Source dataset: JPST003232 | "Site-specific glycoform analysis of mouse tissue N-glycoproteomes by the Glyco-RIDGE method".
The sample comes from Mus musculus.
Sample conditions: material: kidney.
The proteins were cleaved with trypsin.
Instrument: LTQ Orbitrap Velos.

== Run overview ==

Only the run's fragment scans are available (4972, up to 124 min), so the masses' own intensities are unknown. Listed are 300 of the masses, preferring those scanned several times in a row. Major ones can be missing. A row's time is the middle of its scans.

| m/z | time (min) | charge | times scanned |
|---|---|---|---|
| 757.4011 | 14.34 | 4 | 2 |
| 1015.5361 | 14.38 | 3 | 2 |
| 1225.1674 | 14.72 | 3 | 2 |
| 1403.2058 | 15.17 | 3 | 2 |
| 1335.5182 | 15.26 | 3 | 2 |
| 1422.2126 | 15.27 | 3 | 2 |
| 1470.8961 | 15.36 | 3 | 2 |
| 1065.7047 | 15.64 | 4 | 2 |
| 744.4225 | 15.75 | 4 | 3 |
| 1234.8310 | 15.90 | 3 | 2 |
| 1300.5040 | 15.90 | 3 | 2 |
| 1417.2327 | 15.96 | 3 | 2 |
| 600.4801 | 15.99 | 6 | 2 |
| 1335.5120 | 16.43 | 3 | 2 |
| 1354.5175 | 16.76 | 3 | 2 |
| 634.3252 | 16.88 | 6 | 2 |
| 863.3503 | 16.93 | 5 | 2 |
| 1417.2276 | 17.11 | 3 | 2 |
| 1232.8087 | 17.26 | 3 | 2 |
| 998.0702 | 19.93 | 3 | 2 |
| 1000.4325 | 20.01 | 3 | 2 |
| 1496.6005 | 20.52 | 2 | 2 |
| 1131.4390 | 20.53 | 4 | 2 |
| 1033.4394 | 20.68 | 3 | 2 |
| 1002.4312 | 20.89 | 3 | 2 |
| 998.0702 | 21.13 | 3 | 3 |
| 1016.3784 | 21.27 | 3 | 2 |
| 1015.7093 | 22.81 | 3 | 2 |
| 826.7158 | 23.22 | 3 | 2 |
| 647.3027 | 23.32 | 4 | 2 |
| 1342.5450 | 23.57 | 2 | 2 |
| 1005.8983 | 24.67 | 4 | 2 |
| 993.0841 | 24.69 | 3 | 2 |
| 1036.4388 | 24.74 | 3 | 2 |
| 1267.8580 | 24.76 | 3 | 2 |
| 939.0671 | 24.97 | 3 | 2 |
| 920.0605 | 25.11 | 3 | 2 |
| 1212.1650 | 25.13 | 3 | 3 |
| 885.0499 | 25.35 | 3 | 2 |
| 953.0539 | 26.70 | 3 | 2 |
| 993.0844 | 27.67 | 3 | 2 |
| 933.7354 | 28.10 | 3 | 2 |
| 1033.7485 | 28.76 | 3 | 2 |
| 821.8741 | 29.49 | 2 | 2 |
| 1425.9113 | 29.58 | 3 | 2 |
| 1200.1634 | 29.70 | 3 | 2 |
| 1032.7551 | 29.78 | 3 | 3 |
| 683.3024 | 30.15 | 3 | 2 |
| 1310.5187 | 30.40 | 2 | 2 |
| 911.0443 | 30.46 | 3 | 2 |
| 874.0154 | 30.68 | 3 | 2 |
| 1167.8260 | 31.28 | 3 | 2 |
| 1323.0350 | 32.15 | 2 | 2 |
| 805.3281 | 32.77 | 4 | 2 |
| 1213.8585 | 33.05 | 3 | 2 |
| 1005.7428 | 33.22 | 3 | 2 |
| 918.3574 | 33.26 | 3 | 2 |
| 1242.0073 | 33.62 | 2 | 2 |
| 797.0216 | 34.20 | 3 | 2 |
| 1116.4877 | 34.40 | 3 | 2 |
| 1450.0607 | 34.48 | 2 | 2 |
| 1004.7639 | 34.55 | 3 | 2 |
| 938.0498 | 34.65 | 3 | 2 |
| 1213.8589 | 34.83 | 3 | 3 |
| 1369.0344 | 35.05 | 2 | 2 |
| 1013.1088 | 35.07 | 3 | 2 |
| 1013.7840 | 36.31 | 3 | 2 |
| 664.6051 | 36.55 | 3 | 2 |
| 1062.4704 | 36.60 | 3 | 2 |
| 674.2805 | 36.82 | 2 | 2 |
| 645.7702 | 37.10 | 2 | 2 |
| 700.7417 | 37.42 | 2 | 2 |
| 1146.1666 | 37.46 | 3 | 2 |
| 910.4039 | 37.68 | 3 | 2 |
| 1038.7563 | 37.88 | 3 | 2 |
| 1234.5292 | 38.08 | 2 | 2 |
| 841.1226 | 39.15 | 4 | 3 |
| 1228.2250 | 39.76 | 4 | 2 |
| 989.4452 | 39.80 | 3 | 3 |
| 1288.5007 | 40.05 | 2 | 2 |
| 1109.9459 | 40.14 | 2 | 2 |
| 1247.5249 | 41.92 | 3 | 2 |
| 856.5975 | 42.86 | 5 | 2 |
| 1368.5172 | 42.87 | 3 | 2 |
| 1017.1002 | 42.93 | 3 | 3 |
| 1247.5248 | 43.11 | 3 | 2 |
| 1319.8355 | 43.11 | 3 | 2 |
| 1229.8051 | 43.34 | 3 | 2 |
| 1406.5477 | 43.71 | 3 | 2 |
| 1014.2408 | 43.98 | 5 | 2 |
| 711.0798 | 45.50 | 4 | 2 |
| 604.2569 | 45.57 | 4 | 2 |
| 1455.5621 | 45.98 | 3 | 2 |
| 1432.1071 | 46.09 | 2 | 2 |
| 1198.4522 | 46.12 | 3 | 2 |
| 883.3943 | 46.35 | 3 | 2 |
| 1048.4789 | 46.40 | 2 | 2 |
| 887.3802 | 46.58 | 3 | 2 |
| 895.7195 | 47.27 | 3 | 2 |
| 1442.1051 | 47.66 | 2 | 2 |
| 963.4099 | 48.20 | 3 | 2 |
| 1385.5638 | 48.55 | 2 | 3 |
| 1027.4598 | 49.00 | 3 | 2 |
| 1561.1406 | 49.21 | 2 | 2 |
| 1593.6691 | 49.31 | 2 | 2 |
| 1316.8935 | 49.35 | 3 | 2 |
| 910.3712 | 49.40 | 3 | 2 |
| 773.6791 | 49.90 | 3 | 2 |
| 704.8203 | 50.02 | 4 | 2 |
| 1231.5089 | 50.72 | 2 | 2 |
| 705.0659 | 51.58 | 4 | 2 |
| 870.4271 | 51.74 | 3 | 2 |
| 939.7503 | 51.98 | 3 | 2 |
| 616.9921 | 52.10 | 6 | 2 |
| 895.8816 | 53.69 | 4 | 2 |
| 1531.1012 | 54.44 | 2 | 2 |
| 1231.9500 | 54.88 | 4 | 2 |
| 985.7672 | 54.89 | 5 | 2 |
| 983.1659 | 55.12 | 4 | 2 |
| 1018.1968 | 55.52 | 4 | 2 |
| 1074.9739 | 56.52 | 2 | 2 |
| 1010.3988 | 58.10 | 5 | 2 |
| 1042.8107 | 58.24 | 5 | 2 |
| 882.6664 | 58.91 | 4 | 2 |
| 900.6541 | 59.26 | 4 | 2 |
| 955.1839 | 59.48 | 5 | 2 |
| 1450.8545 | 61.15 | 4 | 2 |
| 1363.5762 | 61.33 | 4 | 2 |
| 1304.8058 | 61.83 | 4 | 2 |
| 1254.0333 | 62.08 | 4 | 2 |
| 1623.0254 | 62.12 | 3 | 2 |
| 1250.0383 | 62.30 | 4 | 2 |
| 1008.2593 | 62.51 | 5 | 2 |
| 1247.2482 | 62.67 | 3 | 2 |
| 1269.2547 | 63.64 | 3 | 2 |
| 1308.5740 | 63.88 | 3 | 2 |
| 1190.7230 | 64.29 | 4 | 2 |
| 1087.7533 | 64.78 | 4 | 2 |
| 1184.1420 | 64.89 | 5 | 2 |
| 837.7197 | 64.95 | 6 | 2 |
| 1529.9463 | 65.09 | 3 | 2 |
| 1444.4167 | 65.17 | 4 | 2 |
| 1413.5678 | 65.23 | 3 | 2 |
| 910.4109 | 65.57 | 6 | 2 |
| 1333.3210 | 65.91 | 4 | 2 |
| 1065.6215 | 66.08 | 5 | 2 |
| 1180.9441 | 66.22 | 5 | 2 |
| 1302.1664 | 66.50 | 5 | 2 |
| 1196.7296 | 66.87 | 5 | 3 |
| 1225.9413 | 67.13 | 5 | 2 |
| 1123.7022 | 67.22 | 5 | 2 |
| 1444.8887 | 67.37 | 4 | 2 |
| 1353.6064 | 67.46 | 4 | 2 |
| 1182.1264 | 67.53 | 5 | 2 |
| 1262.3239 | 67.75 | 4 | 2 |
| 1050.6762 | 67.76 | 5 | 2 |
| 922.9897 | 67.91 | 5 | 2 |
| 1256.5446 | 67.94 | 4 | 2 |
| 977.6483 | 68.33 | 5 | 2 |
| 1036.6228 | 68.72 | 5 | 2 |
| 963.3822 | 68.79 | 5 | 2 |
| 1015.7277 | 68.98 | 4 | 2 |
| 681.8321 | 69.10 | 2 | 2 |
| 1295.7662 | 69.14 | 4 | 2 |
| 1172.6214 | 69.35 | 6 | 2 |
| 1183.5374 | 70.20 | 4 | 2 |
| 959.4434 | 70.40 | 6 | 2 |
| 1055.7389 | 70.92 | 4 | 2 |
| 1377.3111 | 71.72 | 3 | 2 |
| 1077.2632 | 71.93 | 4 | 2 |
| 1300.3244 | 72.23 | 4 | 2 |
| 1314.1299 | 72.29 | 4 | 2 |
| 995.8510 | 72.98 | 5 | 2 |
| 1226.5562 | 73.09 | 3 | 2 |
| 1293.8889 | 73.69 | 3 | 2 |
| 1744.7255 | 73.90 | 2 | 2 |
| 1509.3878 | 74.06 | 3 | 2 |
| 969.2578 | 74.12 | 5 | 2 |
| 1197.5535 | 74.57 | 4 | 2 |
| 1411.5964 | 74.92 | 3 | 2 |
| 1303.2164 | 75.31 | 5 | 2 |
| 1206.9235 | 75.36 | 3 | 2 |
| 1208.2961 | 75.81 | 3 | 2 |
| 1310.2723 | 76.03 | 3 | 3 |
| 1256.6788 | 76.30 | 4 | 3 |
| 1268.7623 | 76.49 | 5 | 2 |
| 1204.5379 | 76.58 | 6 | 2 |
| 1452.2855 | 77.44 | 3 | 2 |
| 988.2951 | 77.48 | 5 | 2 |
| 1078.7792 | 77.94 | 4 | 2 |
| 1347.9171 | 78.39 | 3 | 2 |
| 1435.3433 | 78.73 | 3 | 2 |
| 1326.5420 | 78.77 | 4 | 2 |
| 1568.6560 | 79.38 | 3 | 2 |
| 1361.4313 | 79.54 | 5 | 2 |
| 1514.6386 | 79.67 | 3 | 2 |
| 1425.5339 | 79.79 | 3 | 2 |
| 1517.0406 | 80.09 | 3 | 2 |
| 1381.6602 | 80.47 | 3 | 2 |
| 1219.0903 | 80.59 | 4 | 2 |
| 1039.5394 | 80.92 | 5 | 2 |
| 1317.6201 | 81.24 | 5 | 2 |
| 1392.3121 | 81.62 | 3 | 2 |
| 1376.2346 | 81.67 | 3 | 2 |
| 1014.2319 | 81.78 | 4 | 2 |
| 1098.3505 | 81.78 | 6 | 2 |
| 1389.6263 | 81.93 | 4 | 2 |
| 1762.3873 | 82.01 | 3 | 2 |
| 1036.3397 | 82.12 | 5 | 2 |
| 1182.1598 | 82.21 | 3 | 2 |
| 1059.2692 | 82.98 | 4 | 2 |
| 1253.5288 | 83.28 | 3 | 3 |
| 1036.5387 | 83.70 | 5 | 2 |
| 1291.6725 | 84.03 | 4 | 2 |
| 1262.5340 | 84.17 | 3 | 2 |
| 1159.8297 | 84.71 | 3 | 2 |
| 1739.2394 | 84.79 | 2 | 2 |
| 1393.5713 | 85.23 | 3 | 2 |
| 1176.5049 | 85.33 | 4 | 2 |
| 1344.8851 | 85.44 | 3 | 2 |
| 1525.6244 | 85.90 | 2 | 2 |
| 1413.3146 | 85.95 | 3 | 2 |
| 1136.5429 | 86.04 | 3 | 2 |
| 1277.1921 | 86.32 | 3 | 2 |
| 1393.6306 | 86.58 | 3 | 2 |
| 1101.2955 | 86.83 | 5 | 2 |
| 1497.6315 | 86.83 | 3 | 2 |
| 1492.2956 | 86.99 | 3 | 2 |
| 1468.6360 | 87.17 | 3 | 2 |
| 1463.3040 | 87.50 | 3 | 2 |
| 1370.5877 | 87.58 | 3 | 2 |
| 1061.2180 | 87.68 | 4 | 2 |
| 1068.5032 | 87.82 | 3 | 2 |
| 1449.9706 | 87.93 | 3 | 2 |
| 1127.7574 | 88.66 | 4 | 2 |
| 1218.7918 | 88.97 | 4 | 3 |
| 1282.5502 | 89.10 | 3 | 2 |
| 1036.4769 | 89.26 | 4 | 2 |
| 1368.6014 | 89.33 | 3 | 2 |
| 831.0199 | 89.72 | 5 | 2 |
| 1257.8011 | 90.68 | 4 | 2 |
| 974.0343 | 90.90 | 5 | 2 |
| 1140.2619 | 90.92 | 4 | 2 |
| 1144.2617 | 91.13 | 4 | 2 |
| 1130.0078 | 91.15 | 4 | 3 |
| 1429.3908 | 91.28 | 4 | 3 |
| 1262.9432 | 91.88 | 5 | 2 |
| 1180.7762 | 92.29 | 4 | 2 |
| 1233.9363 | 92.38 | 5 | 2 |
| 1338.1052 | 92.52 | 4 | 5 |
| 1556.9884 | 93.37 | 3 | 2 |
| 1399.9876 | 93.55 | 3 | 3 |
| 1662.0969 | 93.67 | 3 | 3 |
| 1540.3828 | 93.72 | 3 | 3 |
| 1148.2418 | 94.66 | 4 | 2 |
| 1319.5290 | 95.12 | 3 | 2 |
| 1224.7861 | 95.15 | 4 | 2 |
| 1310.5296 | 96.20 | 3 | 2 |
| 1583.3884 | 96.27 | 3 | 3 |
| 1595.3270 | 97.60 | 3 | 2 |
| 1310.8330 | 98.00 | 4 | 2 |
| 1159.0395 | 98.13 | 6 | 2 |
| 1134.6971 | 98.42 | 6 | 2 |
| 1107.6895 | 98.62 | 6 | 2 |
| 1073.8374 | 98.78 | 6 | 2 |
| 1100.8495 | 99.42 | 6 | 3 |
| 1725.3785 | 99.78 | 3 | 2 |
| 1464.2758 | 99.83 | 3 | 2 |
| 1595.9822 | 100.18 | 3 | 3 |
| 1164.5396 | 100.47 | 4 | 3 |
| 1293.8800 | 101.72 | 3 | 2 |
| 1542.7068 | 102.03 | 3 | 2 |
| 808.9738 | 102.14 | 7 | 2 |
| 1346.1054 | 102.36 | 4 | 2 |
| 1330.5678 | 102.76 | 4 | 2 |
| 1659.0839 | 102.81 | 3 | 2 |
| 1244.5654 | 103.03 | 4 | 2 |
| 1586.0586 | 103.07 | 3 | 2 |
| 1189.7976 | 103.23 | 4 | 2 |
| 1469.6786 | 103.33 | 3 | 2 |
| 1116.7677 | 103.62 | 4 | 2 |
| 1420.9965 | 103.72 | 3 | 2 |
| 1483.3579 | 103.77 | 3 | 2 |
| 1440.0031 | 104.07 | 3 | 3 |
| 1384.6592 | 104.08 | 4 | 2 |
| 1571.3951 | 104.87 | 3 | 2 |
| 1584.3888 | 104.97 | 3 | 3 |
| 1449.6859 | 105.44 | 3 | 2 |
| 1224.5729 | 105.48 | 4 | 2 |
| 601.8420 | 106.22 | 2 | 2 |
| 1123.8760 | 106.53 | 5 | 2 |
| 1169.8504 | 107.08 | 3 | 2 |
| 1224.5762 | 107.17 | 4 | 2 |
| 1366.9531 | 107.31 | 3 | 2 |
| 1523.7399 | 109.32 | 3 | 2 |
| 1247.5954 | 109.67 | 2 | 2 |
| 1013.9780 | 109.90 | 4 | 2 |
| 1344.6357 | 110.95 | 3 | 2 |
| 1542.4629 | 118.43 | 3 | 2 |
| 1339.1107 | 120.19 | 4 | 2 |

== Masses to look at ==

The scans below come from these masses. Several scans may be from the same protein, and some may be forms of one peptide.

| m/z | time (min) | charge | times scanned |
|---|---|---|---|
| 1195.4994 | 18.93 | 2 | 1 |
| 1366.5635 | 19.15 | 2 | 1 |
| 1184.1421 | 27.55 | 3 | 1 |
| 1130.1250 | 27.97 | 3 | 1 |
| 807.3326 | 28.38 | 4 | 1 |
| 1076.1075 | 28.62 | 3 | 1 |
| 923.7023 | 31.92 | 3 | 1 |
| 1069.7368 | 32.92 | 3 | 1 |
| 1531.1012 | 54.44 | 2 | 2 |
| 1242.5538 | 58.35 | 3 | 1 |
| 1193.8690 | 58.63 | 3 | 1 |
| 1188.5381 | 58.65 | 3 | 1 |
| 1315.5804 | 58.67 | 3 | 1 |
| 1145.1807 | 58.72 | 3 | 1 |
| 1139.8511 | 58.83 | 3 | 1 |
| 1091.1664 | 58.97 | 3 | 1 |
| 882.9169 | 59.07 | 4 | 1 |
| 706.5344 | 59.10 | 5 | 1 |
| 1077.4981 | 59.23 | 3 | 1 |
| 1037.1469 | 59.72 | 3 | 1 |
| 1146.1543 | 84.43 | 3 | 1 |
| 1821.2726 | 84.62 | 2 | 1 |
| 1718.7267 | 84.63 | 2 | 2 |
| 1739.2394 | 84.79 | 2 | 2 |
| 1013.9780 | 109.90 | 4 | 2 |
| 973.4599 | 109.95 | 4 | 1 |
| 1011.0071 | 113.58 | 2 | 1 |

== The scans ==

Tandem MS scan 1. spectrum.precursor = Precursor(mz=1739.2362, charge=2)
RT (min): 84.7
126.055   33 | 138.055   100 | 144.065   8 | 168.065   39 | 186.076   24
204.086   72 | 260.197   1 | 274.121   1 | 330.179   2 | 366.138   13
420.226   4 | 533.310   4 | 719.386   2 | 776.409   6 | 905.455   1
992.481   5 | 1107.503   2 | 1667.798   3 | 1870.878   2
Top candidate: FSLVNDSEGWLC(cam)IK, glycosylated (about 1810 Da of glycan, composition uncertain)
Assignment confidence: strong
From: Cadherin-16 (Cdh16, O88338)
Peak labels: 138.055 is HexNAc fragment oxonium, 204.086 is HexNAc oxonium, 168.065 is HexNAc-2H2O oxonium, 186.076 is HexNAc-H2O oxonium, 366.138 is HexHexNAc oxonium, 144.065 is HexNAc fragment oxonium, 776.409 is y6+, 992.481 is y8+, 420.226 is y3+, 533.310 is y4+, 1667.798 is Y0+, 1107.503 is y9+, 1870.878 is Y1+, 330.179 is b3-H2O+, 719.386 is y5+, 905.455 is y7+, 274.121 is internal-LC(cam), 260.197 is y2+

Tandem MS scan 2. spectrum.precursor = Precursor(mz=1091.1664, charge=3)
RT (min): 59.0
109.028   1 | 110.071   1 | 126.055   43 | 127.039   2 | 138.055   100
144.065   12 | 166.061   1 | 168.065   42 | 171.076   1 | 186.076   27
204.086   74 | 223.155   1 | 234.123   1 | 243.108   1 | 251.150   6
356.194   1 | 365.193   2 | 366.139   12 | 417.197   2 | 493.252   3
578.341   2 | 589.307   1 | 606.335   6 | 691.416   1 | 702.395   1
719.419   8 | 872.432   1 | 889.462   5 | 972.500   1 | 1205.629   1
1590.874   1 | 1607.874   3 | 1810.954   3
Top candidate: LHNQLLPN(HexNAc5Hex4)TTTVEK
Assignment confidence: strong
From: Glutathione hydrolase 1 proenzyme (Ggt1, Q60928)
Peak labels: 138.055 is HexNAc fragment oxonium, 204.086 is HexNAc oxonium, 168.065 is HexNAc-2H2O oxonium, 186.076 is HexNAc-H2O oxonium, 366.139 is HexHexNAc oxonium, 144.065 is HexNAc fragment oxonium, 719.419 is b6+, 606.335 is b5+, 251.150 is b2+, 889.462 is y8+, 493.252 is b4+, 1607.874 is Y0+, 1810.954 is Y1+, 365.193 is b3+, 578.341 is a5+, 872.432 is y8-NH3+, 243.108 is internal-NQ, 702.395 is b6-NH3+, 110.071 is immonium H, 589.307 is b5-NH3+, 356.194 is internal-NQL, 223.155 is a2+

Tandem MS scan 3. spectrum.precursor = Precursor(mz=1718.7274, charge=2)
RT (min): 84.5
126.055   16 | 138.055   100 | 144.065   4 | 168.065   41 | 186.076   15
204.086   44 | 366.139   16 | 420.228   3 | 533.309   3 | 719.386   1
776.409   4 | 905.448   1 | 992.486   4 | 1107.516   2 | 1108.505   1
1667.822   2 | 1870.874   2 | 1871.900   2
Top candidate: FSLVNDSEGWLC(cam)IK carrying about 1769 Da of N-glycan of unsettled composition
Assignment confidence: strong
From: Cadherin-16 (Cdh16, O88338)
Peak labels: 138.055 is HexNAc fragment oxonium, 204.086 is HexNAc oxonium, 168.065 is HexNAc-2H2O oxonium, 366.139 is HexHexNAc oxonium, 186.076 is HexNAc-H2O oxonium, 144.065 is HexNAc fragment oxonium, 776.409 is y6+, 992.486 is y8+, 420.228 is y3+, 533.309 is y4+, 1667.822 is Y0+, 1870.874 is Y1+, 1107.516 is y9+, 905.448 is y7+, 719.386 is y5+

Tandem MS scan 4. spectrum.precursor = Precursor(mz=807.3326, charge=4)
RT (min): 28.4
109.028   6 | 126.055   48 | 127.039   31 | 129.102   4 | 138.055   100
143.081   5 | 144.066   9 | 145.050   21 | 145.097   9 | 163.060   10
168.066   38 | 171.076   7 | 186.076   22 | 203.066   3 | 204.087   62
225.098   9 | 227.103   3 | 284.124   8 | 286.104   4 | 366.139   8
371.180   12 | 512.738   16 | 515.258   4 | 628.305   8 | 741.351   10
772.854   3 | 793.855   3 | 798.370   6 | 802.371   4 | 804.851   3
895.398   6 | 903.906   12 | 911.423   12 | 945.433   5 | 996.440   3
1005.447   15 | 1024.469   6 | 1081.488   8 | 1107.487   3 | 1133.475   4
Top candidate: no peptide assigned

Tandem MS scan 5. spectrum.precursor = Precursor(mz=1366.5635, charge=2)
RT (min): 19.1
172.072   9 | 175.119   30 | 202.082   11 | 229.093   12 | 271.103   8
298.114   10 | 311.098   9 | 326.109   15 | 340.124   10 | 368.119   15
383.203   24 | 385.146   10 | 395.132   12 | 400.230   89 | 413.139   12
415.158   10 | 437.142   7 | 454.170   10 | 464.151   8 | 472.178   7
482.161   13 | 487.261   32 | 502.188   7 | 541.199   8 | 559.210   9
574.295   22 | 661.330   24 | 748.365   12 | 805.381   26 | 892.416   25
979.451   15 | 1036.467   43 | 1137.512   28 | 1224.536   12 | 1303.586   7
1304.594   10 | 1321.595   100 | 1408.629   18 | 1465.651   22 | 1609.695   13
Top candidate: GGGGNSSSSGSGSGSGSGSPSTGSSGSSSSPGAR
Assignment confidence: very strong
From: Aspartyl/asparaginyl beta-hydroxylase (Asph, Q8BSY0)
Peak labels: 1321.595 is y15+, 400.230 is y4+, 1036.467 is y12+, 487.261 is y5+, 175.119 is y1+, 1137.512 is y13+, 805.381 is y9+, 892.416 is y10+, 661.330 is y7+, 383.203 is y4-NH3+, 574.295 is y6+, 1465.651 is y17+, 1408.629 is y16+, 979.451 is y11+, 326.109 is b5-NH3+, 1609.695 is y19+, 1224.536 is y14+, 413.139 is b6-NH3+, 229.093 is b4+, 748.365 is y8+, 202.082 is internal-NS, 1304.594 is y15-H2O+ isotope, 172.072 is b3+, 1303.586 is y15-H2O+

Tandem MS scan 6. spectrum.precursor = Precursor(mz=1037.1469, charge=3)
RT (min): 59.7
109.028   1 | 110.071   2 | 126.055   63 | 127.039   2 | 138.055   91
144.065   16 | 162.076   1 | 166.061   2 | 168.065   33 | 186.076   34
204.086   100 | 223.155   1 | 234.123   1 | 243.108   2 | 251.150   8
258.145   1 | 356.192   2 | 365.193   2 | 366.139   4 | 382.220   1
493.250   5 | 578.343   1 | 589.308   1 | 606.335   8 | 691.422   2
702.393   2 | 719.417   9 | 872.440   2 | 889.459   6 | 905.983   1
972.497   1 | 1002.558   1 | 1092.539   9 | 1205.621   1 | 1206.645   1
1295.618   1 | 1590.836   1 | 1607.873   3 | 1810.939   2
Top candidate: LHNQLLPN(HexNAc5Hex3)TTTVEK
Assignment confidence: strong
From: Glutathione hydrolase 1 proenzyme (Ggt1, Q60928)
Peak labels: 204.086 is HexNAc oxonium, 138.055 is HexNAc fragment oxonium, 186.076 is HexNAc-H2O oxonium, 168.065 is HexNAc-2H2O oxonium, 144.065 is HexNAc fragment oxonium, 719.417 is b6+, 251.150 is b2+, 606.335 is b5+, 889.459 is y8+, 493.250 is b4+, 366.139 is HexHexNAc oxonium, 1607.873 is Y0+, 356.192 is internal-NQL, 1810.939 is Y1+, 365.193 is b3+, 110.071 is immonium H, 702.393 is b6-NH3+, 691.422 is a6+, 243.108 is internal-NQ, 872.440 is y8-NH3+, 258.145 is y2-H2O+, 578.343 is a5+, 223.155 is a2+, 589.308 is b5-NH3+, 905.983 is Y1++

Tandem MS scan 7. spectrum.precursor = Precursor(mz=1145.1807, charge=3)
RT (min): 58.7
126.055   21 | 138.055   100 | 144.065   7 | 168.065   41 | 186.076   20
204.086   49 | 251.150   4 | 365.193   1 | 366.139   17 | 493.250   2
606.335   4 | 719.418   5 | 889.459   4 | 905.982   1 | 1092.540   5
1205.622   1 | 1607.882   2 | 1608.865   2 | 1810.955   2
Top candidate: LHNQLLPN(HexNAc5Hex5)TTTVEK
Assignment confidence: strong
From: Glutathione hydrolase 1 proenzyme (Ggt1, Q60928)
Peak labels: 138.055 is HexNAc fragment oxonium, 204.086 is HexNAc oxonium, 168.065 is HexNAc-2H2O oxonium, 186.076 is HexNAc-H2O oxonium, 366.139 is HexHexNAc oxonium, 144.065 is HexNAc fragment oxonium, 719.418 is b6+, 251.150 is b2+, 606.335 is b5+, 889.459 is y8+, 493.250 is b4+, 1607.882 is Y0+, 1810.955 is Y1+, 905.982 is Y1++, 365.193 is b3+

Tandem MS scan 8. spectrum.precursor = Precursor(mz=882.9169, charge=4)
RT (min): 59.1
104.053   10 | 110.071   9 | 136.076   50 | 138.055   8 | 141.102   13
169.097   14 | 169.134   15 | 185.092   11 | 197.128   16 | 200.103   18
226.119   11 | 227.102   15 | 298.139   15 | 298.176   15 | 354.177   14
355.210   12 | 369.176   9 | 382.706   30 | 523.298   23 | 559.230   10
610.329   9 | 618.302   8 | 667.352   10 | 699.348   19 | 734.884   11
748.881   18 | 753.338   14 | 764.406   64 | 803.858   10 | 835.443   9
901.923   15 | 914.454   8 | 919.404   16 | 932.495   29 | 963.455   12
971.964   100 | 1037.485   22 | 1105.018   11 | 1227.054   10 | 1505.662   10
Top candidate: RNRPETSLNQSNVTTEDMYTN(deam)GSPAPGSPAHAK
Assignment confidence: strong
From: 55 kDa erythrocyte membrane protein (Mpp1, P70290)
Peak labels: 971.964 is b17++, 764.406 is y8+, 136.076 is immonium Y, 382.706 is y8++, 932.495 is y10+, 523.298 is y5+, 1037.485 is b18++, 699.348 is b12++, 748.881 is b13++, 227.102 is internal-PE, 169.097 is internal-PA, 141.102 is internal-PA-CO, 963.455 is b17-NH3++, 355.210 is y3+, 226.119 is internal-APG, 185.092 is internal-SP, 1227.054 is b21++, 667.352 is y7+, 104.053 is immonium M, 110.071 is immonium H, 835.443 is y9+, 610.329 is y6+, 914.454 is b16++

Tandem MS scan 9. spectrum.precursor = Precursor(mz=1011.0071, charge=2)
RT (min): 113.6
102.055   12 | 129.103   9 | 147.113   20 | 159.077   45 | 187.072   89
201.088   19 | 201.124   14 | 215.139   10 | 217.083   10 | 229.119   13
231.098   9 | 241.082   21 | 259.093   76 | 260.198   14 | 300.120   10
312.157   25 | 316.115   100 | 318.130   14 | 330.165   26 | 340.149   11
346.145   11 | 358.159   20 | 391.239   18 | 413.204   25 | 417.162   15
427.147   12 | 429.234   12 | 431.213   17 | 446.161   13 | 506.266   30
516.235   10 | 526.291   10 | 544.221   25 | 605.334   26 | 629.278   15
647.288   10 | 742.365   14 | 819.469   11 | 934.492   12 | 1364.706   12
Top candidate: DAEEVISQ(deam)TIDTIVDMIK
Assignment confidence: strong
Other possibilities: DAEEVISQTIDTIVDMIK via the M+1 peak [very weak]
Deamidation and a 13C precursor both add about 1 Da.
From: Collagen alpha-1(VI) chain (Col6a1, Q04857)
Peak labels, assuming the first: 316.115 is b3+, 187.072 is b2+, 259.093 is internal-EE, 159.077 is a2+, 506.266 is y4+, 605.334 is y5+, 330.165 is internal-ISQ(deam), 312.157 is internal-ISQ(deam)-H2O, 544.221 is b5+, 241.082 is internal-EE-H2O, 147.113 is y1+, 201.088 is internal-AE, 391.239 is y3+, 431.213 is internal-ISQ(deam)T, 260.198 is y2+, 201.124 is internal-IS, 318.130 is internal-SQ(deam)T, 229.119 is internal-EV, 102.055 is immonium E, 1364.706 is y12+, 427.147 is b4-H2O+, 934.492 is y8+, 429.234 is internal-EVIS, 819.469 is y7+, 346.145 is internal-VDM, 217.083 is internal-SQ(deam), 300.120 is internal-SQ(deam)T-H2O, 516.235 is a5+, 215.139 is internal-TI, 231.098 is internal-Q(deam)T, 129.103 is y1-H2O+

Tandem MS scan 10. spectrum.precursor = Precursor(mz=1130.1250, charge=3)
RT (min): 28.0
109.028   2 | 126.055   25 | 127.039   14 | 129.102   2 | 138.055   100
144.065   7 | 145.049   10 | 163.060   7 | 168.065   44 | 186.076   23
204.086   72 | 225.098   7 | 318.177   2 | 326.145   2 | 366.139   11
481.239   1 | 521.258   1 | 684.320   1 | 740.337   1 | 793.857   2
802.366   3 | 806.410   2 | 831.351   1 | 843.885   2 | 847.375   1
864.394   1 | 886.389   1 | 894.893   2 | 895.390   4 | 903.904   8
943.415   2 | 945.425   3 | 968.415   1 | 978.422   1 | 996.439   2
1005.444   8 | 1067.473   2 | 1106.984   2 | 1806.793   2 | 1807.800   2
Top candidate: SHTN(HexNAc4Hex6)TSHVMQYGNK
Assignment confidence: strong
From: Legumain (Lgmn, O89017)
Peak labels: 138.055 is HexNAc fragment oxonium, 204.086 is HexNAc oxonium, 168.065 is HexNAc-2H2O oxonium, 186.076 is HexNAc-H2O oxonium, 366.139 is HexHexNAc oxonium, 903.904 is Y1++, 1005.444 is Y2++, 225.098 is b2+, 144.065 is HexNAc fragment oxonium, 802.366 is Y0++, 326.145 is b3+, 1807.800 is Y1+ isotope, 129.102 is y1-H2O+, 318.177 is y3+, 1806.793 is Y1+, 740.337 is y6+, 847.375 is b8-NH3+, 481.239 is y4+, 864.394 is b8+

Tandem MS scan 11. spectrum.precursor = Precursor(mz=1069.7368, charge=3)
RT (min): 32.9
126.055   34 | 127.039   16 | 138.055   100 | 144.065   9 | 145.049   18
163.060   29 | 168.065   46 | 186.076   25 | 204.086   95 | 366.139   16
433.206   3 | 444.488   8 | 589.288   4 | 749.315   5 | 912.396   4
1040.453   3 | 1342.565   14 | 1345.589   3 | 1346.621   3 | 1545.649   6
Top candidate: N(HexNAc2Hex9)STGAYC(cam)GVGDNK
Assignment confidence: strong
From: Choline transporter-like protein 4 (Slc44a4, Q91VA1)
Peak labels: 138.055 is HexNAc fragment oxonium, 204.086 is HexNAc oxonium, 168.065 is HexNAc-2H2O oxonium, 186.076 is HexNAc-H2O oxonium, 366.139 is HexHexNAc oxonium, 1342.565 is Y0+, 144.065 is HexNAc fragment oxonium, 1545.649 is Y1+, 749.315 is y7+, 589.288 is y6+, 912.396 is y8+, 433.206 is y4+, 1040.453 is y10+

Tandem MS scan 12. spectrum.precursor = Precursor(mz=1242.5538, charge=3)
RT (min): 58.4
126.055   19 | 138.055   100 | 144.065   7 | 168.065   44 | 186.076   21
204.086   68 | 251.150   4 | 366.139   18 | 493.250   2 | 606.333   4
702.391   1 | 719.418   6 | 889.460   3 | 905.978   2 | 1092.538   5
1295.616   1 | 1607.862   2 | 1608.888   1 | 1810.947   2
Top candidate: LHNQLLPNTTTVEK plus an N-glycan near 2118 Da; its composition is open
Assignment confidence: strong
From: Glutathione hydrolase 1 proenzyme (Ggt1, Q60928)
Peak labels: 138.055 is HexNAc fragment oxonium, 204.086 is HexNAc oxonium, 168.065 is HexNAc-2H2O oxonium, 186.076 is HexNAc-H2O oxonium, 366.139 is HexHexNAc oxonium, 144.065 is HexNAc fragment oxonium, 719.418 is b6+, 251.150 is b2+, 606.333 is b5+, 889.460 is y8+, 1607.862 is Y0+, 905.978 is Y1++, 493.250 is b4+, 1810.947 is Y1+, 702.391 is b6-NH3+

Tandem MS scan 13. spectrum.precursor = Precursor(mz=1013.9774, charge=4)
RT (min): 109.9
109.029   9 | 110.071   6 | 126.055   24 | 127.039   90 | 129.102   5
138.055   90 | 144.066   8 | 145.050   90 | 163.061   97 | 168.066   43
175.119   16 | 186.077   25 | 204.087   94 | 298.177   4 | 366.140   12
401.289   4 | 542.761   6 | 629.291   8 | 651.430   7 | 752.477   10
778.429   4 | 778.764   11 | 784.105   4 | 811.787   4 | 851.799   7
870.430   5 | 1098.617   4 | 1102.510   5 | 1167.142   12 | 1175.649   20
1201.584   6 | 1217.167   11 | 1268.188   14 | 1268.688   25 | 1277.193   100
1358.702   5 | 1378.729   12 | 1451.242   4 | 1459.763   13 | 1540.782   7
Top candidate: EIDRDQLMTVLAN(HexNAc2Hex8)VTHLLIR
Assignment confidence: strong
From: Laminin subunit alpha-1 (Lama1, P19137)
Peak labels: 1277.193 is Y1++, 204.087 is HexNAc oxonium, 138.055 is HexNAc fragment oxonium, 168.066 is HexNAc-2H2O oxonium, 186.077 is HexNAc-H2O oxonium, 1175.649 is Y0++, 175.119 is y1+, 1459.763 is Y3++, 1378.729 is Y2++, 366.140 is HexHexNAc oxonium, 752.477 is y6+, 629.291 is b5+, 144.066 is HexNAc fragment oxonium, 651.430 is y5+, 1540.782 is Y4++, 851.799 is Y1+++, 110.071 is immonium H, 1201.584 is b10+, 542.761 is b9-H2O++, 1102.510 is b9+, 870.430 is b7+, 401.289 is y3+, 784.105 is Y0+++

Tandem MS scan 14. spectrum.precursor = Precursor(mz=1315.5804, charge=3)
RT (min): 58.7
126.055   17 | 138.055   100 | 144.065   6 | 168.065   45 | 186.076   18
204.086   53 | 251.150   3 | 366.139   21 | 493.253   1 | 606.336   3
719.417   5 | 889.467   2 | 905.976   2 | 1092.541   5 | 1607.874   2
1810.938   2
Top candidate: LHNQLLPNTTTVEK, glycosylated (about 2337 Da of glycan, composition uncertain)
Assignment confidence: strong
From: Glutathione hydrolase 1 proenzyme (Ggt1, Q60928)
Peak labels: 138.055 is HexNAc fragment oxonium, 204.086 is HexNAc oxonium, 168.065 is HexNAc-2H2O oxonium, 366.139 is HexHexNAc oxonium, 186.076 is HexNAc-H2O oxonium, 144.065 is HexNAc fragment oxonium, 719.417 is b6+, 251.150 is b2+, 606.336 is b5+, 889.467 is y8+, 1607.874 is Y0+, 1810.938 is Y1+, 905.976 is Y1++, 493.253 is b4+

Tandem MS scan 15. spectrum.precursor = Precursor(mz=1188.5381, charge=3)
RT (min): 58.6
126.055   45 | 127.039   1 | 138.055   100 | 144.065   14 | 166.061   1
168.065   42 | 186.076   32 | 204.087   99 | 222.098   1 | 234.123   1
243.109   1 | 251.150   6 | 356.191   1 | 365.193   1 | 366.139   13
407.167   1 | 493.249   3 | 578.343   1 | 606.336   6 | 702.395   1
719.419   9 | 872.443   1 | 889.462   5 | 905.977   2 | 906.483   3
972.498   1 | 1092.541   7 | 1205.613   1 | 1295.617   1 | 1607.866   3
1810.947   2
Top candidate: LHNQLLPNTTTVEK plus an N-glycan near 1956 Da; its composition is open
Assignment confidence: strong
From: Glutathione hydrolase 1 proenzyme (Ggt1, Q60928)
Peak labels: 138.055 is HexNAc fragment oxonium, 204.087 is HexNAc oxonium, 168.065 is HexNAc-2H2O oxonium, 186.076 is HexNAc-H2O oxonium, 144.065 is HexNAc fragment oxonium, 366.139 is HexHexNAc oxonium, 719.419 is b6+, 606.336 is b5+, 251.150 is b2+, 889.462 is y8+, 493.249 is b4+, 1607.866 is Y0+, 906.483 is Y1++ isotope, 905.977 is Y1++, 1810.947 is Y1+, 365.193 is b3+, 356.191 is internal-NQL, 578.343 is a5+, 702.395 is b6-NH3+, 872.443 is y8-NH3+, 243.109 is internal-NQ

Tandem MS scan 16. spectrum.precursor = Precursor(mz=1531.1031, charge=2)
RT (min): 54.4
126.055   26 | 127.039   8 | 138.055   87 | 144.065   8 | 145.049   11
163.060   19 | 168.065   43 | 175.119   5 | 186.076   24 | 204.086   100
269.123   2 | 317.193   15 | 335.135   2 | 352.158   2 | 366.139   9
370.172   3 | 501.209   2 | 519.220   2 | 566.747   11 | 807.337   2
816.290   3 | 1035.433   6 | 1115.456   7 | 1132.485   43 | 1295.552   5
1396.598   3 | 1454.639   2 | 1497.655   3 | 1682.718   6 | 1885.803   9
Top candidate: N(HexNAc2Hex6)ATTYPPMC(cam)SQDAAR
Assignment confidence: strong
From: Carboxylesterase 1F (Ces1f, Q91WU0)
Peak labels: 204.086 is HexNAc oxonium, 138.055 is HexNAc fragment oxonium, 1132.485 is y10+, 168.065 is HexNAc-2H2O oxonium, 186.076 is HexNAc-H2O oxonium, 317.193 is y3+, 566.747 is y10++, 1885.803 is Y1+, 366.139 is HexHexNAc oxonium, 144.065 is HexNAc fragment oxonium, 1115.456 is y10-NH3+, 1682.718 is Y0+, 1035.433 is y9+, 175.119 is y1+, 1295.552 is y11+, 370.172 is b4-H2O+, 1396.598 is y12+, 1497.655 is y13+, 807.337 is y7+, 269.123 is b3-H2O+

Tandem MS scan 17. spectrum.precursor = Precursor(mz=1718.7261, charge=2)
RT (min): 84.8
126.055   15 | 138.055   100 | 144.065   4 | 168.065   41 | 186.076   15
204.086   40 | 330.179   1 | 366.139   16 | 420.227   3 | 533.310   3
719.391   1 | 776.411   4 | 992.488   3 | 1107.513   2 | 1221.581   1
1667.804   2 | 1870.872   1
Top candidate: unknown

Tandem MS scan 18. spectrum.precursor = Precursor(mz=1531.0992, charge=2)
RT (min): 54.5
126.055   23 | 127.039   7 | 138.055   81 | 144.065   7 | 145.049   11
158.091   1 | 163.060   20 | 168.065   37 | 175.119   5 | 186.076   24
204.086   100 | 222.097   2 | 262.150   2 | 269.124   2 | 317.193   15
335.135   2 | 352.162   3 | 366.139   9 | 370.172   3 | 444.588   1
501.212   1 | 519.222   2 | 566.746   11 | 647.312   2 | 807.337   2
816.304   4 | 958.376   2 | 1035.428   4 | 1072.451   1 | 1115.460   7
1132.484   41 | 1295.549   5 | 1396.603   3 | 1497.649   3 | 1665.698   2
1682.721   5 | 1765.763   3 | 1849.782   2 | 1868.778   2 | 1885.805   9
Top candidate: N(HexNAc2Hex6)ATTYPPMC(cam)SQDAAR
Assignment confidence: strong
From: Carboxylesterase 1F (Ces1f, Q91WU0)
Peak labels: 204.086 is HexNAc oxonium, 138.055 is HexNAc fragment oxonium, 1132.484 is y10+, 168.065 is HexNAc-2H2O oxonium, 186.076 is HexNAc-H2O oxonium, 317.193 is y3+, 566.746 is y10++, 1885.805 is Y1+, 366.139 is HexHexNAc oxonium, 1115.460 is y10-NH3+, 144.065 is HexNAc fragment oxonium, 1682.721 is Y0+, 175.119 is y1+, 1295.549 is y11+, 1035.428 is y9+, 1396.603 is y12+, 1497.649 is y13+, 370.172 is b4-H2O+, 647.312 is y6+, 269.124 is b3-H2O+, 807.337 is y7+, 158.091 is a2+

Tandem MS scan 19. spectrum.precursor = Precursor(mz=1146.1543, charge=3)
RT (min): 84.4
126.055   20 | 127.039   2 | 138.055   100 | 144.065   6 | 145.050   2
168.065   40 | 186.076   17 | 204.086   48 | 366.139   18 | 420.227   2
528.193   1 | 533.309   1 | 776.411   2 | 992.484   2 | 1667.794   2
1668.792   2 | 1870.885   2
Top candidate: FSLVNDSEGWLC(cam)IK with an N-glycan of about 1769 Da, composition not settled
Assignment confidence: strong
From: Cadherin-16 (Cdh16, O88338)
Peak labels: 138.055 is HexNAc fragment oxonium, 204.086 is HexNAc oxonium, 168.065 is HexNAc-2H2O oxonium, 366.139 is HexHexNAc oxonium, 186.076 is HexNAc-H2O oxonium, 144.065 is HexNAc fragment oxonium, 776.411 is y6+, 992.484 is y8+, 1870.885 is Y1+, 420.227 is y3+, 1668.792 is Y0+ isotope, 1667.794 is Y0+, 533.309 is y4+, 528.193 is Hex2HexNAc oxonium

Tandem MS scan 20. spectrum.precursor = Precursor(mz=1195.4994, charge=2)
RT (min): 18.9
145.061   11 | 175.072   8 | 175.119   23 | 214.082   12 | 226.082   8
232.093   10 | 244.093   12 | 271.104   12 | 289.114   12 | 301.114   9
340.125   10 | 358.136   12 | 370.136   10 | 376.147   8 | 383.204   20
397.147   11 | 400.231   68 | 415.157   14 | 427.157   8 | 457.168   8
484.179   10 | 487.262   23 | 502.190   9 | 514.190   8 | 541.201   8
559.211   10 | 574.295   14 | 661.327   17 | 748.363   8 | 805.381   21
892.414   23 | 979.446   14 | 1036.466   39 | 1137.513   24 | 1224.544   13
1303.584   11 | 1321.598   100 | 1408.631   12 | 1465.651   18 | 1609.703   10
Relative to scan 5, the neutral mass is about 342.13 Da lighter. Shared peaks include that scan's y11+, y12+, y13+, y14+, y15+, y16+, y17+ and y19+.
Top candidate: SSSSGSGSGSGSGSPSTGSSGSSSSPGAR
Assignment confidence: very strong
From: Aspartyl/asparaginyl beta-hydroxylase (Asph, Q8BSY0)
Peak labels: 1321.598 is y15+, 400.231 is y4+, 1036.466 is y12+, 1137.513 is y13+, 892.414 is y10+, 175.119 is y1+, 487.262 is y5+, 805.381 is y9+, 383.204 is y4-NH3+, 1465.651 is y17+, 661.327 is y7+, 979.446 is y11+, 574.295 is y6+, 1224.544 is y14+, 244.093 is b3-H2O+, 1408.631 is y16+, 214.082 is internal-SSG-H2O, 289.114 is internal-SGSG, 1303.584 is y15-H2O+, 145.061 is internal-SG, 1609.703 is y19+, 232.093 is internal-SSG, 175.072 is b2+, 748.363 is y8+

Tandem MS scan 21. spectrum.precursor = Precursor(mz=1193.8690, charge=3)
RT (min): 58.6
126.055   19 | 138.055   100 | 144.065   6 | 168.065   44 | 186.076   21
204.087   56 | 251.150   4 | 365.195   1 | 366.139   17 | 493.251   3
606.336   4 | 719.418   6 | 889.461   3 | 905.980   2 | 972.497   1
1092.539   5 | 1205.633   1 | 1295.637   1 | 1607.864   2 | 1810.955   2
Top candidate: LHNQLLPNTTTVEK with an N-glycan of about 1972 Da, composition not settled
Assignment confidence: strong
From: Glutathione hydrolase 1 proenzyme (Ggt1, Q60928)
Peak labels: 138.055 is HexNAc fragment oxonium, 204.087 is HexNAc oxonium, 168.065 is HexNAc-2H2O oxonium, 186.076 is HexNAc-H2O oxonium, 366.139 is HexHexNAc oxonium, 144.065 is HexNAc fragment oxonium, 719.418 is b6+, 251.150 is b2+, 606.336 is b5+, 889.461 is y8+, 493.251 is b4+, 1810.955 is Y1+, 1607.864 is Y0+, 905.980 is Y1++, 365.195 is b3+

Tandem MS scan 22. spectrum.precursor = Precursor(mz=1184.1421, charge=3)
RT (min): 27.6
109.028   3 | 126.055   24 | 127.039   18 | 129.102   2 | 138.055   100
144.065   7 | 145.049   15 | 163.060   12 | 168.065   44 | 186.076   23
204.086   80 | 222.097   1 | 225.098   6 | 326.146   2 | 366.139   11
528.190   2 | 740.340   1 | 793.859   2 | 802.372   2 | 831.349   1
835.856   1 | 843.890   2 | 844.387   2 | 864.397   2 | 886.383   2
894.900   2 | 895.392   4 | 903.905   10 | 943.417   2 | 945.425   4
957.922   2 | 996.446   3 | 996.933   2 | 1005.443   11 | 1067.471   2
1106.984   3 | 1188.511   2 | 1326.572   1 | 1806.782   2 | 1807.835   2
Top candidate: SHTN(HexNAc4Hex7)TSHVMQYGNK
Assignment confidence: strong
From: Legumain (Lgmn, O89017)
Peak labels: 138.055 is HexNAc fragment oxonium, 204.086 is HexNAc oxonium, 168.065 is HexNAc-2H2O oxonium, 186.076 is HexNAc-H2O oxonium, 366.139 is HexHexNAc oxonium, 1005.443 is Y2++, 903.905 is Y1++, 144.065 is HexNAc fragment oxonium, 225.098 is b2+, 802.372 is Y0++, 1806.782 is Y1+, 129.102 is y1-H2O+, 864.397 is b8+, 528.190 is Hex2HexNAc oxonium, 326.146 is b3+, 1326.572 is b12-NH3+, 740.340 is y6+

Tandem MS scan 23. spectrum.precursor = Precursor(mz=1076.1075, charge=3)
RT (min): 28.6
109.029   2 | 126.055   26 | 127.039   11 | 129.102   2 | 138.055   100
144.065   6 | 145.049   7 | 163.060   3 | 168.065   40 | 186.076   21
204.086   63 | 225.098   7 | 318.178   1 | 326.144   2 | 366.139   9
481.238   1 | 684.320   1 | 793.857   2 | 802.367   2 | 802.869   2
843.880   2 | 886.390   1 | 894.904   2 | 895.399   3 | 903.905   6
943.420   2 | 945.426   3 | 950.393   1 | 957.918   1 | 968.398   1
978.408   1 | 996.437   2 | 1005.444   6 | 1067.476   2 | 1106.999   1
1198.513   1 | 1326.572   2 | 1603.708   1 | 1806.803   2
Top candidate: SHTN(HexNAc4Hex5)TSHVMQYGNK
Assignment confidence: strong
From: Legumain (Lgmn, O89017)
Peak labels: 138.055 is HexNAc fragment oxonium, 204.086 is HexNAc oxonium, 168.065 is HexNAc-2H2O oxonium, 186.076 is HexNAc-H2O oxonium, 366.139 is HexHexNAc oxonium, 225.098 is b2+, 144.065 is HexNAc fragment oxonium, 903.905 is Y1++, 1005.444 is Y2++, 129.102 is y1-H2O+, 802.869 is Y0++ isotope, 326.144 is b3+, 1806.803 is Y1+, 802.367 is Y0++, 1326.572 is b12-NH3+, 318.178 is y3+, 1603.708 is Y0+, 481.238 is y4+, 978.408 is b9-NH3+

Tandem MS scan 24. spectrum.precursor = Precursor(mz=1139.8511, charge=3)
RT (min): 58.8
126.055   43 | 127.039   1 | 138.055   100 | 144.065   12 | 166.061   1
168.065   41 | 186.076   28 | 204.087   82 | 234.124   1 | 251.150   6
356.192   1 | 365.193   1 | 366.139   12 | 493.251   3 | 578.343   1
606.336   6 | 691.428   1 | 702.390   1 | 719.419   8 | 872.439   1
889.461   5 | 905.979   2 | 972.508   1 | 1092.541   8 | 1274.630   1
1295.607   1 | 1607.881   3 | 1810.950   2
Top candidate: LHNQLLPNTTTVEK with an N-glycan of about 1810 Da, composition not settled
Assignment confidence: strong
From: Glutathione hydrolase 1 proenzyme (Ggt1, Q60928)
Peak labels: 138.055 is HexNAc fragment oxonium, 204.087 is HexNAc oxonium, 168.065 is HexNAc-2H2O oxonium, 186.076 is HexNAc-H2O oxonium, 366.139 is HexHexNAc oxonium, 144.065 is HexNAc fragment oxonium, 719.419 is b6+, 251.150 is b2+, 606.336 is b5+, 889.461 is y8+, 493.251 is b4+, 1607.881 is Y0+, 1810.950 is Y1+, 905.979 is Y1++, 365.193 is b3+, 872.439 is y8-NH3+, 702.390 is b6-NH3+, 578.343 is a5+, 356.192 is internal-NQL, 691.428 is a6+

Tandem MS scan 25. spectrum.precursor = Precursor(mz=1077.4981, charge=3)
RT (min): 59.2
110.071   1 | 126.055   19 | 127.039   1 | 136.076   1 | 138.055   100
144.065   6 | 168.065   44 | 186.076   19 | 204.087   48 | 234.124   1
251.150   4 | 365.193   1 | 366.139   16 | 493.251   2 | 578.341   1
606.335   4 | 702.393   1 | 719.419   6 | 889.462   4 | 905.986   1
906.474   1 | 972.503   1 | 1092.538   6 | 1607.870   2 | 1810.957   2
Top candidate: LHNQLLPNTTTVEK, glycosylated (about 1623 Da of glycan, composition uncertain)
Assignment confidence: strong
From: Glutathione hydrolase 1 proenzyme (Ggt1, Q60928)
Peak labels: 138.055 is HexNAc fragment oxonium, 204.087 is HexNAc oxonium, 168.065 is HexNAc-2H2O oxonium, 186.076 is HexNAc-H2O oxonium, 366.139 is HexHexNAc oxonium, 719.419 is b6+, 144.065 is HexNAc fragment oxonium, 606.335 is b5+, 251.150 is b2+, 889.462 is y8+, 493.251 is b4+, 1607.870 is Y0+, 1810.957 is Y1+, 365.193 is b3+, 110.071 is immonium H, 702.393 is b6-NH3+, 905.986 is Y1++, 578.341 is a5+

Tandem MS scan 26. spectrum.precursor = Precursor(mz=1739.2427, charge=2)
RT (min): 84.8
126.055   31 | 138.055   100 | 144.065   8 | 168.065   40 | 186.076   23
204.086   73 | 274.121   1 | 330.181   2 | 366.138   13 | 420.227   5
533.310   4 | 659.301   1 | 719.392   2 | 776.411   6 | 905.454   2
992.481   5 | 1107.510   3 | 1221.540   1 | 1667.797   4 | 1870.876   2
Top candidate: FSLVNDSEGWLC(cam)IK carrying about 1810 Da of N-glycan of unsettled composition
Assignment confidence: strong
From: Cadherin-16 (Cdh16, O88338)
Peak labels: 138.055 is HexNAc fragment oxonium, 204.086 is HexNAc oxonium, 168.065 is HexNAc-2H2O oxonium, 186.076 is HexNAc-H2O oxonium, 366.138 is HexHexNAc oxonium, 144.065 is HexNAc fragment oxonium, 776.411 is y6+, 992.481 is y8+, 420.227 is y3+, 533.310 is y4+, 1667.797 is Y0+, 1107.510 is y9+, 330.181 is b3-H2O+, 1870.876 is Y1+, 905.454 is y7+, 719.392 is y5+, 659.301 is b6-NH3+, 274.121 is internal-LC(cam)

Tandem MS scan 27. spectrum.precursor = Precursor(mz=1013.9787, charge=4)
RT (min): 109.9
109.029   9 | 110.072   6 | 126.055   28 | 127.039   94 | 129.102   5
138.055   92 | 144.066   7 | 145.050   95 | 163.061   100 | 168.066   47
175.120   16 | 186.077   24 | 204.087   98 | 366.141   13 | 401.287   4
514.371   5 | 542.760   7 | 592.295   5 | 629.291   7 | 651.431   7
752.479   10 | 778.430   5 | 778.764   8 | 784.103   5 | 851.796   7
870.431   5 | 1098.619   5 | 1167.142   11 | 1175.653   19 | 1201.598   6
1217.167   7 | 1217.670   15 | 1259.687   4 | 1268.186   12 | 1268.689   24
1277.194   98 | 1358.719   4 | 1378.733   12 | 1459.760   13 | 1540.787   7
Top candidate: EIDRDQLMTVLAN(HexNAc2Hex8)VTHLLIR
Assignment confidence: strong
From: Laminin subunit alpha-1 (Lama1, P19137)
Peak labels: 1277.194 is Y1++, 204.087 is HexNAc oxonium, 138.055 is HexNAc fragment oxonium, 168.066 is HexNAc-2H2O oxonium, 186.077 is HexNAc-H2O oxonium, 1175.653 is Y0++, 175.120 is y1+, 366.141 is HexHexNAc oxonium, 1459.760 is Y3++, 1378.733 is Y2++, 752.479 is y6+, 629.291 is b5+, 1540.787 is Y4++, 144.066 is HexNAc fragment oxonium, 651.431 is y5+, 851.796 is Y1+++, 542.760 is b9-H2O++, 1201.598 is b10+, 110.072 is immonium H, 514.371 is y4+, 870.431 is b7+, 784.103 is Y0+++, 592.295 is b10-H2O++, 401.287 is y3+

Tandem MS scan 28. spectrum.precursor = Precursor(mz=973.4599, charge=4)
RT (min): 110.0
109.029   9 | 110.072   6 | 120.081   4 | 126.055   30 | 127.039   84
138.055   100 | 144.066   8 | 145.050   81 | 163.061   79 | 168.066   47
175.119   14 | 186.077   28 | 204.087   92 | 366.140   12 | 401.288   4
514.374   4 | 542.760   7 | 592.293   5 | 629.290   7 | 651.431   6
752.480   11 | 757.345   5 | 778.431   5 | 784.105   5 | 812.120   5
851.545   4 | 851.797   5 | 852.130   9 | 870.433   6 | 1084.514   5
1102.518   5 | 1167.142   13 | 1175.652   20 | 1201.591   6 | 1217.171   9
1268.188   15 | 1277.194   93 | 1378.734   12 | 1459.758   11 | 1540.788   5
Top candidate: EIDRDQLMTVLAN(HexNAc2Hex7)VTHLLIR
Assignment confidence: strong
From: Laminin subunit alpha-1 (Lama1, P19137)
Peak labels: 138.055 is HexNAc fragment oxonium, 1277.194 is Y1++, 204.087 is HexNAc oxonium, 168.066 is HexNAc-2H2O oxonium, 186.077 is HexNAc-H2O oxonium, 1175.652 is Y0++, 175.119 is y1+, 366.140 is HexHexNAc oxonium, 1378.734 is Y2++, 752.480 is y6+, 1459.758 is Y3++, 852.130 is Y1+++ isotope, 144.066 is HexNAc fragment oxonium, 629.290 is b5+, 542.760 is b9-H2O++, 651.431 is y5+, 870.433 is b7+, 110.072 is immonium H, 1201.591 is b10+, 851.797 is Y1+++, 784.105 is Y0+++, 592.293 is b10-H2O++, 1102.518 is b9+, 1540.788 is Y4++, 757.345 is b6+, 1084.514 is b9-H2O+, 401.288 is y3+, 514.374 is y4+, 851.545 is y7+

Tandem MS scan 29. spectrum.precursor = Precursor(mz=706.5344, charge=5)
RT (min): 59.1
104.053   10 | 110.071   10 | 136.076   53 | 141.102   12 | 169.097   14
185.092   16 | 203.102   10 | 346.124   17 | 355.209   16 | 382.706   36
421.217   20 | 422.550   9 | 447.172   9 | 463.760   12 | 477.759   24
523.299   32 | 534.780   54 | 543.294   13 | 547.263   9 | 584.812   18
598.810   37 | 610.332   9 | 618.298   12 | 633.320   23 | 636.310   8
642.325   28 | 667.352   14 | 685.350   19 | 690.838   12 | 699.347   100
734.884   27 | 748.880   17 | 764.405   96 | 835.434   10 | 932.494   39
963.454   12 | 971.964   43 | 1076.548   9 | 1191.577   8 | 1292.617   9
Same neutral mass as scan 8, in a different charge state and at about the same time. The peaks in common include that scan's y3+, y5+, y6+, y7+, y8+, y8++, y9+ and y10+.
Top candidate: RNRPETSLNQSNVTTEDMYTN(deam)GSPAPGSPAHAK
Assignment confidence: strong
From: 55 kDa erythrocyte membrane protein (Mpp1, P70290)
Peak labels: 699.347 is b12++, 764.405 is y8+, 534.780 is b9++, 136.076 is immonium Y, 971.964 is b17++, 932.494 is y10+, 598.810 is b10++, 382.706 is y8++, 523.299 is y5+, 642.325 is b11++, 477.759 is b8++, 633.320 is b11-H2O++, 421.217 is b7++, 748.880 is b13++, 346.124 is internal-TED, 355.209 is y3+, 185.092 is internal-SP, 667.352 is y7+, 169.097 is internal-PA, 963.454 is b17-NH3++, 690.838 is b12-NH3++, 141.102 is internal-PA-CO, 104.053 is immonium M, 203.102 is internal-TT, 835.434 is y9+, 110.071 is immonium H, 1292.617 is y14+, 547.263 is internal-PGSPAH, 1076.548 is y12+, 610.332 is y6+, 447.172 is internal-TTED, 1191.577 is y13+

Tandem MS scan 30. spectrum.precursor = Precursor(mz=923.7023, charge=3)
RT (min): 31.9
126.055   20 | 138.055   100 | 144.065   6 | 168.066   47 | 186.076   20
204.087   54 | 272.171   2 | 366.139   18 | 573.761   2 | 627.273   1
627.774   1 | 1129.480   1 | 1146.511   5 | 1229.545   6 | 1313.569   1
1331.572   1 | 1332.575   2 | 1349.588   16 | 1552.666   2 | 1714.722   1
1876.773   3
Top candidate: no reliable match

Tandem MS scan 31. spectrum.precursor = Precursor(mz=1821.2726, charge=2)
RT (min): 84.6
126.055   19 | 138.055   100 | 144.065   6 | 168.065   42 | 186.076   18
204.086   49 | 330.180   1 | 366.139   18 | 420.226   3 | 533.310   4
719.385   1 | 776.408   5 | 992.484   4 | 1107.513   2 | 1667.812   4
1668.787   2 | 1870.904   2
Top candidate: unassigned

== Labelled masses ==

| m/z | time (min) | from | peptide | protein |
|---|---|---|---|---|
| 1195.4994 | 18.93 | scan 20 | SSSSGSGSGSGSGSPSTGSSGSSSSPGAR | Asph |
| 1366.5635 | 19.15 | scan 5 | GGGGNSSSSGSGSGSGSGSPSTGSSGSSSSPGAR | Asph |
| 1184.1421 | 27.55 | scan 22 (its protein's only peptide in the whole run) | SHTN(HexNAc4Hex7)TSHVMQYGNK | Lgmn (rests on one peptide) |
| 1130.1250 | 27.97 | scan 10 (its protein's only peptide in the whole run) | SHTN(HexNAc4Hex6)TSHVMQYGNK | Lgmn (rests on one peptide) |
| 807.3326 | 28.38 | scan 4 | no label | - |
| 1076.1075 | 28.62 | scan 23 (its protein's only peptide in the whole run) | SHTN(HexNAc4Hex5)TSHVMQYGNK | Lgmn (rests on one peptide) |
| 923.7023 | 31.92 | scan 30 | no label | - |
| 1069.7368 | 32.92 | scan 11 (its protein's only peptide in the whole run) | N(HexNAc2Hex9)STGAYC(cam)GVGDNK | Slc44a4 (rests on one peptide) |
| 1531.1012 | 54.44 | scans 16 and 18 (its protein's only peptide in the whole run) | N(HexNAc2Hex6)ATTYPPMC(cam)SQDAAR | Ces1f (rests on one peptide) |
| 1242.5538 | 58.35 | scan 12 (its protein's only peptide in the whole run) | LHNQLLPNTTTVEK plus an N-glycan near 2118 Da; its composition is open | Ggt1 (rests on one peptide) |
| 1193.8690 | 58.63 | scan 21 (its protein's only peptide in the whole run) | LHNQLLPNTTTVEK carrying about 1972 Da of N-glycan of unsettled composition | Ggt1 (rests on one peptide) |
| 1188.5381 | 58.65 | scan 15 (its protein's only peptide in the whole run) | LHNQLLPNTTTVEK plus an N-glycan near 1956 Da; its composition is open | Ggt1 (rests on one peptide) |
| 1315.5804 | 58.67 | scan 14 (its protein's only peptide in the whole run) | LHNQLLPNTTTVEK plus an N-glycan near 2337 Da; its composition is open | Ggt1 (rests on one peptide) |
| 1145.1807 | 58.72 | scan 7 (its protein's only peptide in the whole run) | LHNQLLPN(HexNAc5Hex5)TTTVEK | Ggt1 (rests on one peptide) |
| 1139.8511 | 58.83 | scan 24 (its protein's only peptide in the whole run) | LHNQLLPNTTTVEK carrying about 1810 Da of N-glycan of unsettled composition | Ggt1 (rests on one peptide) |
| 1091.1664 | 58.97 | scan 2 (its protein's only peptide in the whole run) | LHNQLLPN(HexNAc5Hex4)TTTVEK | Ggt1 (rests on one peptide) |
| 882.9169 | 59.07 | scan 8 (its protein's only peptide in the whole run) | RNRPETSLNQSNVTTEDMYTN(deam)GSPAPGSPAHAK | Mpp1 (rests on one peptide) |
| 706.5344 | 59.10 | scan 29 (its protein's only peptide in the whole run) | RNRPETSLNQSNVTTEDMYTN(deam)GSPAPGSPAHAK | Mpp1 (rests on one peptide) |
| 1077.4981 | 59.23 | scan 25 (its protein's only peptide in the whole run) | LHNQLLPNTTTVEK plus an N-glycan near 1623 Da; its composition is open | Ggt1 (rests on one peptide) |
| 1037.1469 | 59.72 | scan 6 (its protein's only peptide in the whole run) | LHNQLLPN(HexNAc5Hex3)TTTVEK | Ggt1 (rests on one peptide) |
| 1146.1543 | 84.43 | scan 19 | FSLVNDSEGWLC(cam)IK with an N-glycan of about 1769 Da, composition not settled | Cdh16 |
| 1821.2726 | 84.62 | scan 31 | no label | - |
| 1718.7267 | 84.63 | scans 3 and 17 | FSLVNDSEGWLC(cam)IK with an N-glycan of about 1769 Da, composition not settled | Cdh16 |
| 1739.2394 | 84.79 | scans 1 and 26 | FSLVNDSEGWLC(cam)IK carrying about 1810 Da of N-glycan of unsettled composition | Cdh16 |
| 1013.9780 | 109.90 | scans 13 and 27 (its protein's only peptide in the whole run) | EIDRDQLMTVLAN(HexNAc2Hex8)VTHLLIR | Lama1 (rests on one peptide) |
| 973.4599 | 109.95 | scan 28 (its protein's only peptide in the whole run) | EIDRDQLMTVLAN(HexNAc2Hex7)VTHLLIR | Lama1 (rests on one peptide) |
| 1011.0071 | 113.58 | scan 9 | DAEEVISQ(deam)TIDTIVDMIK | Col6a1 |

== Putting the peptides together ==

- Scans 5 and 20: 2 peptides of Aspartyl/asparaginyl beta-hydroxylase (Asph, Q8BSY0). These scans cover residues 9-42 of its 741 residues.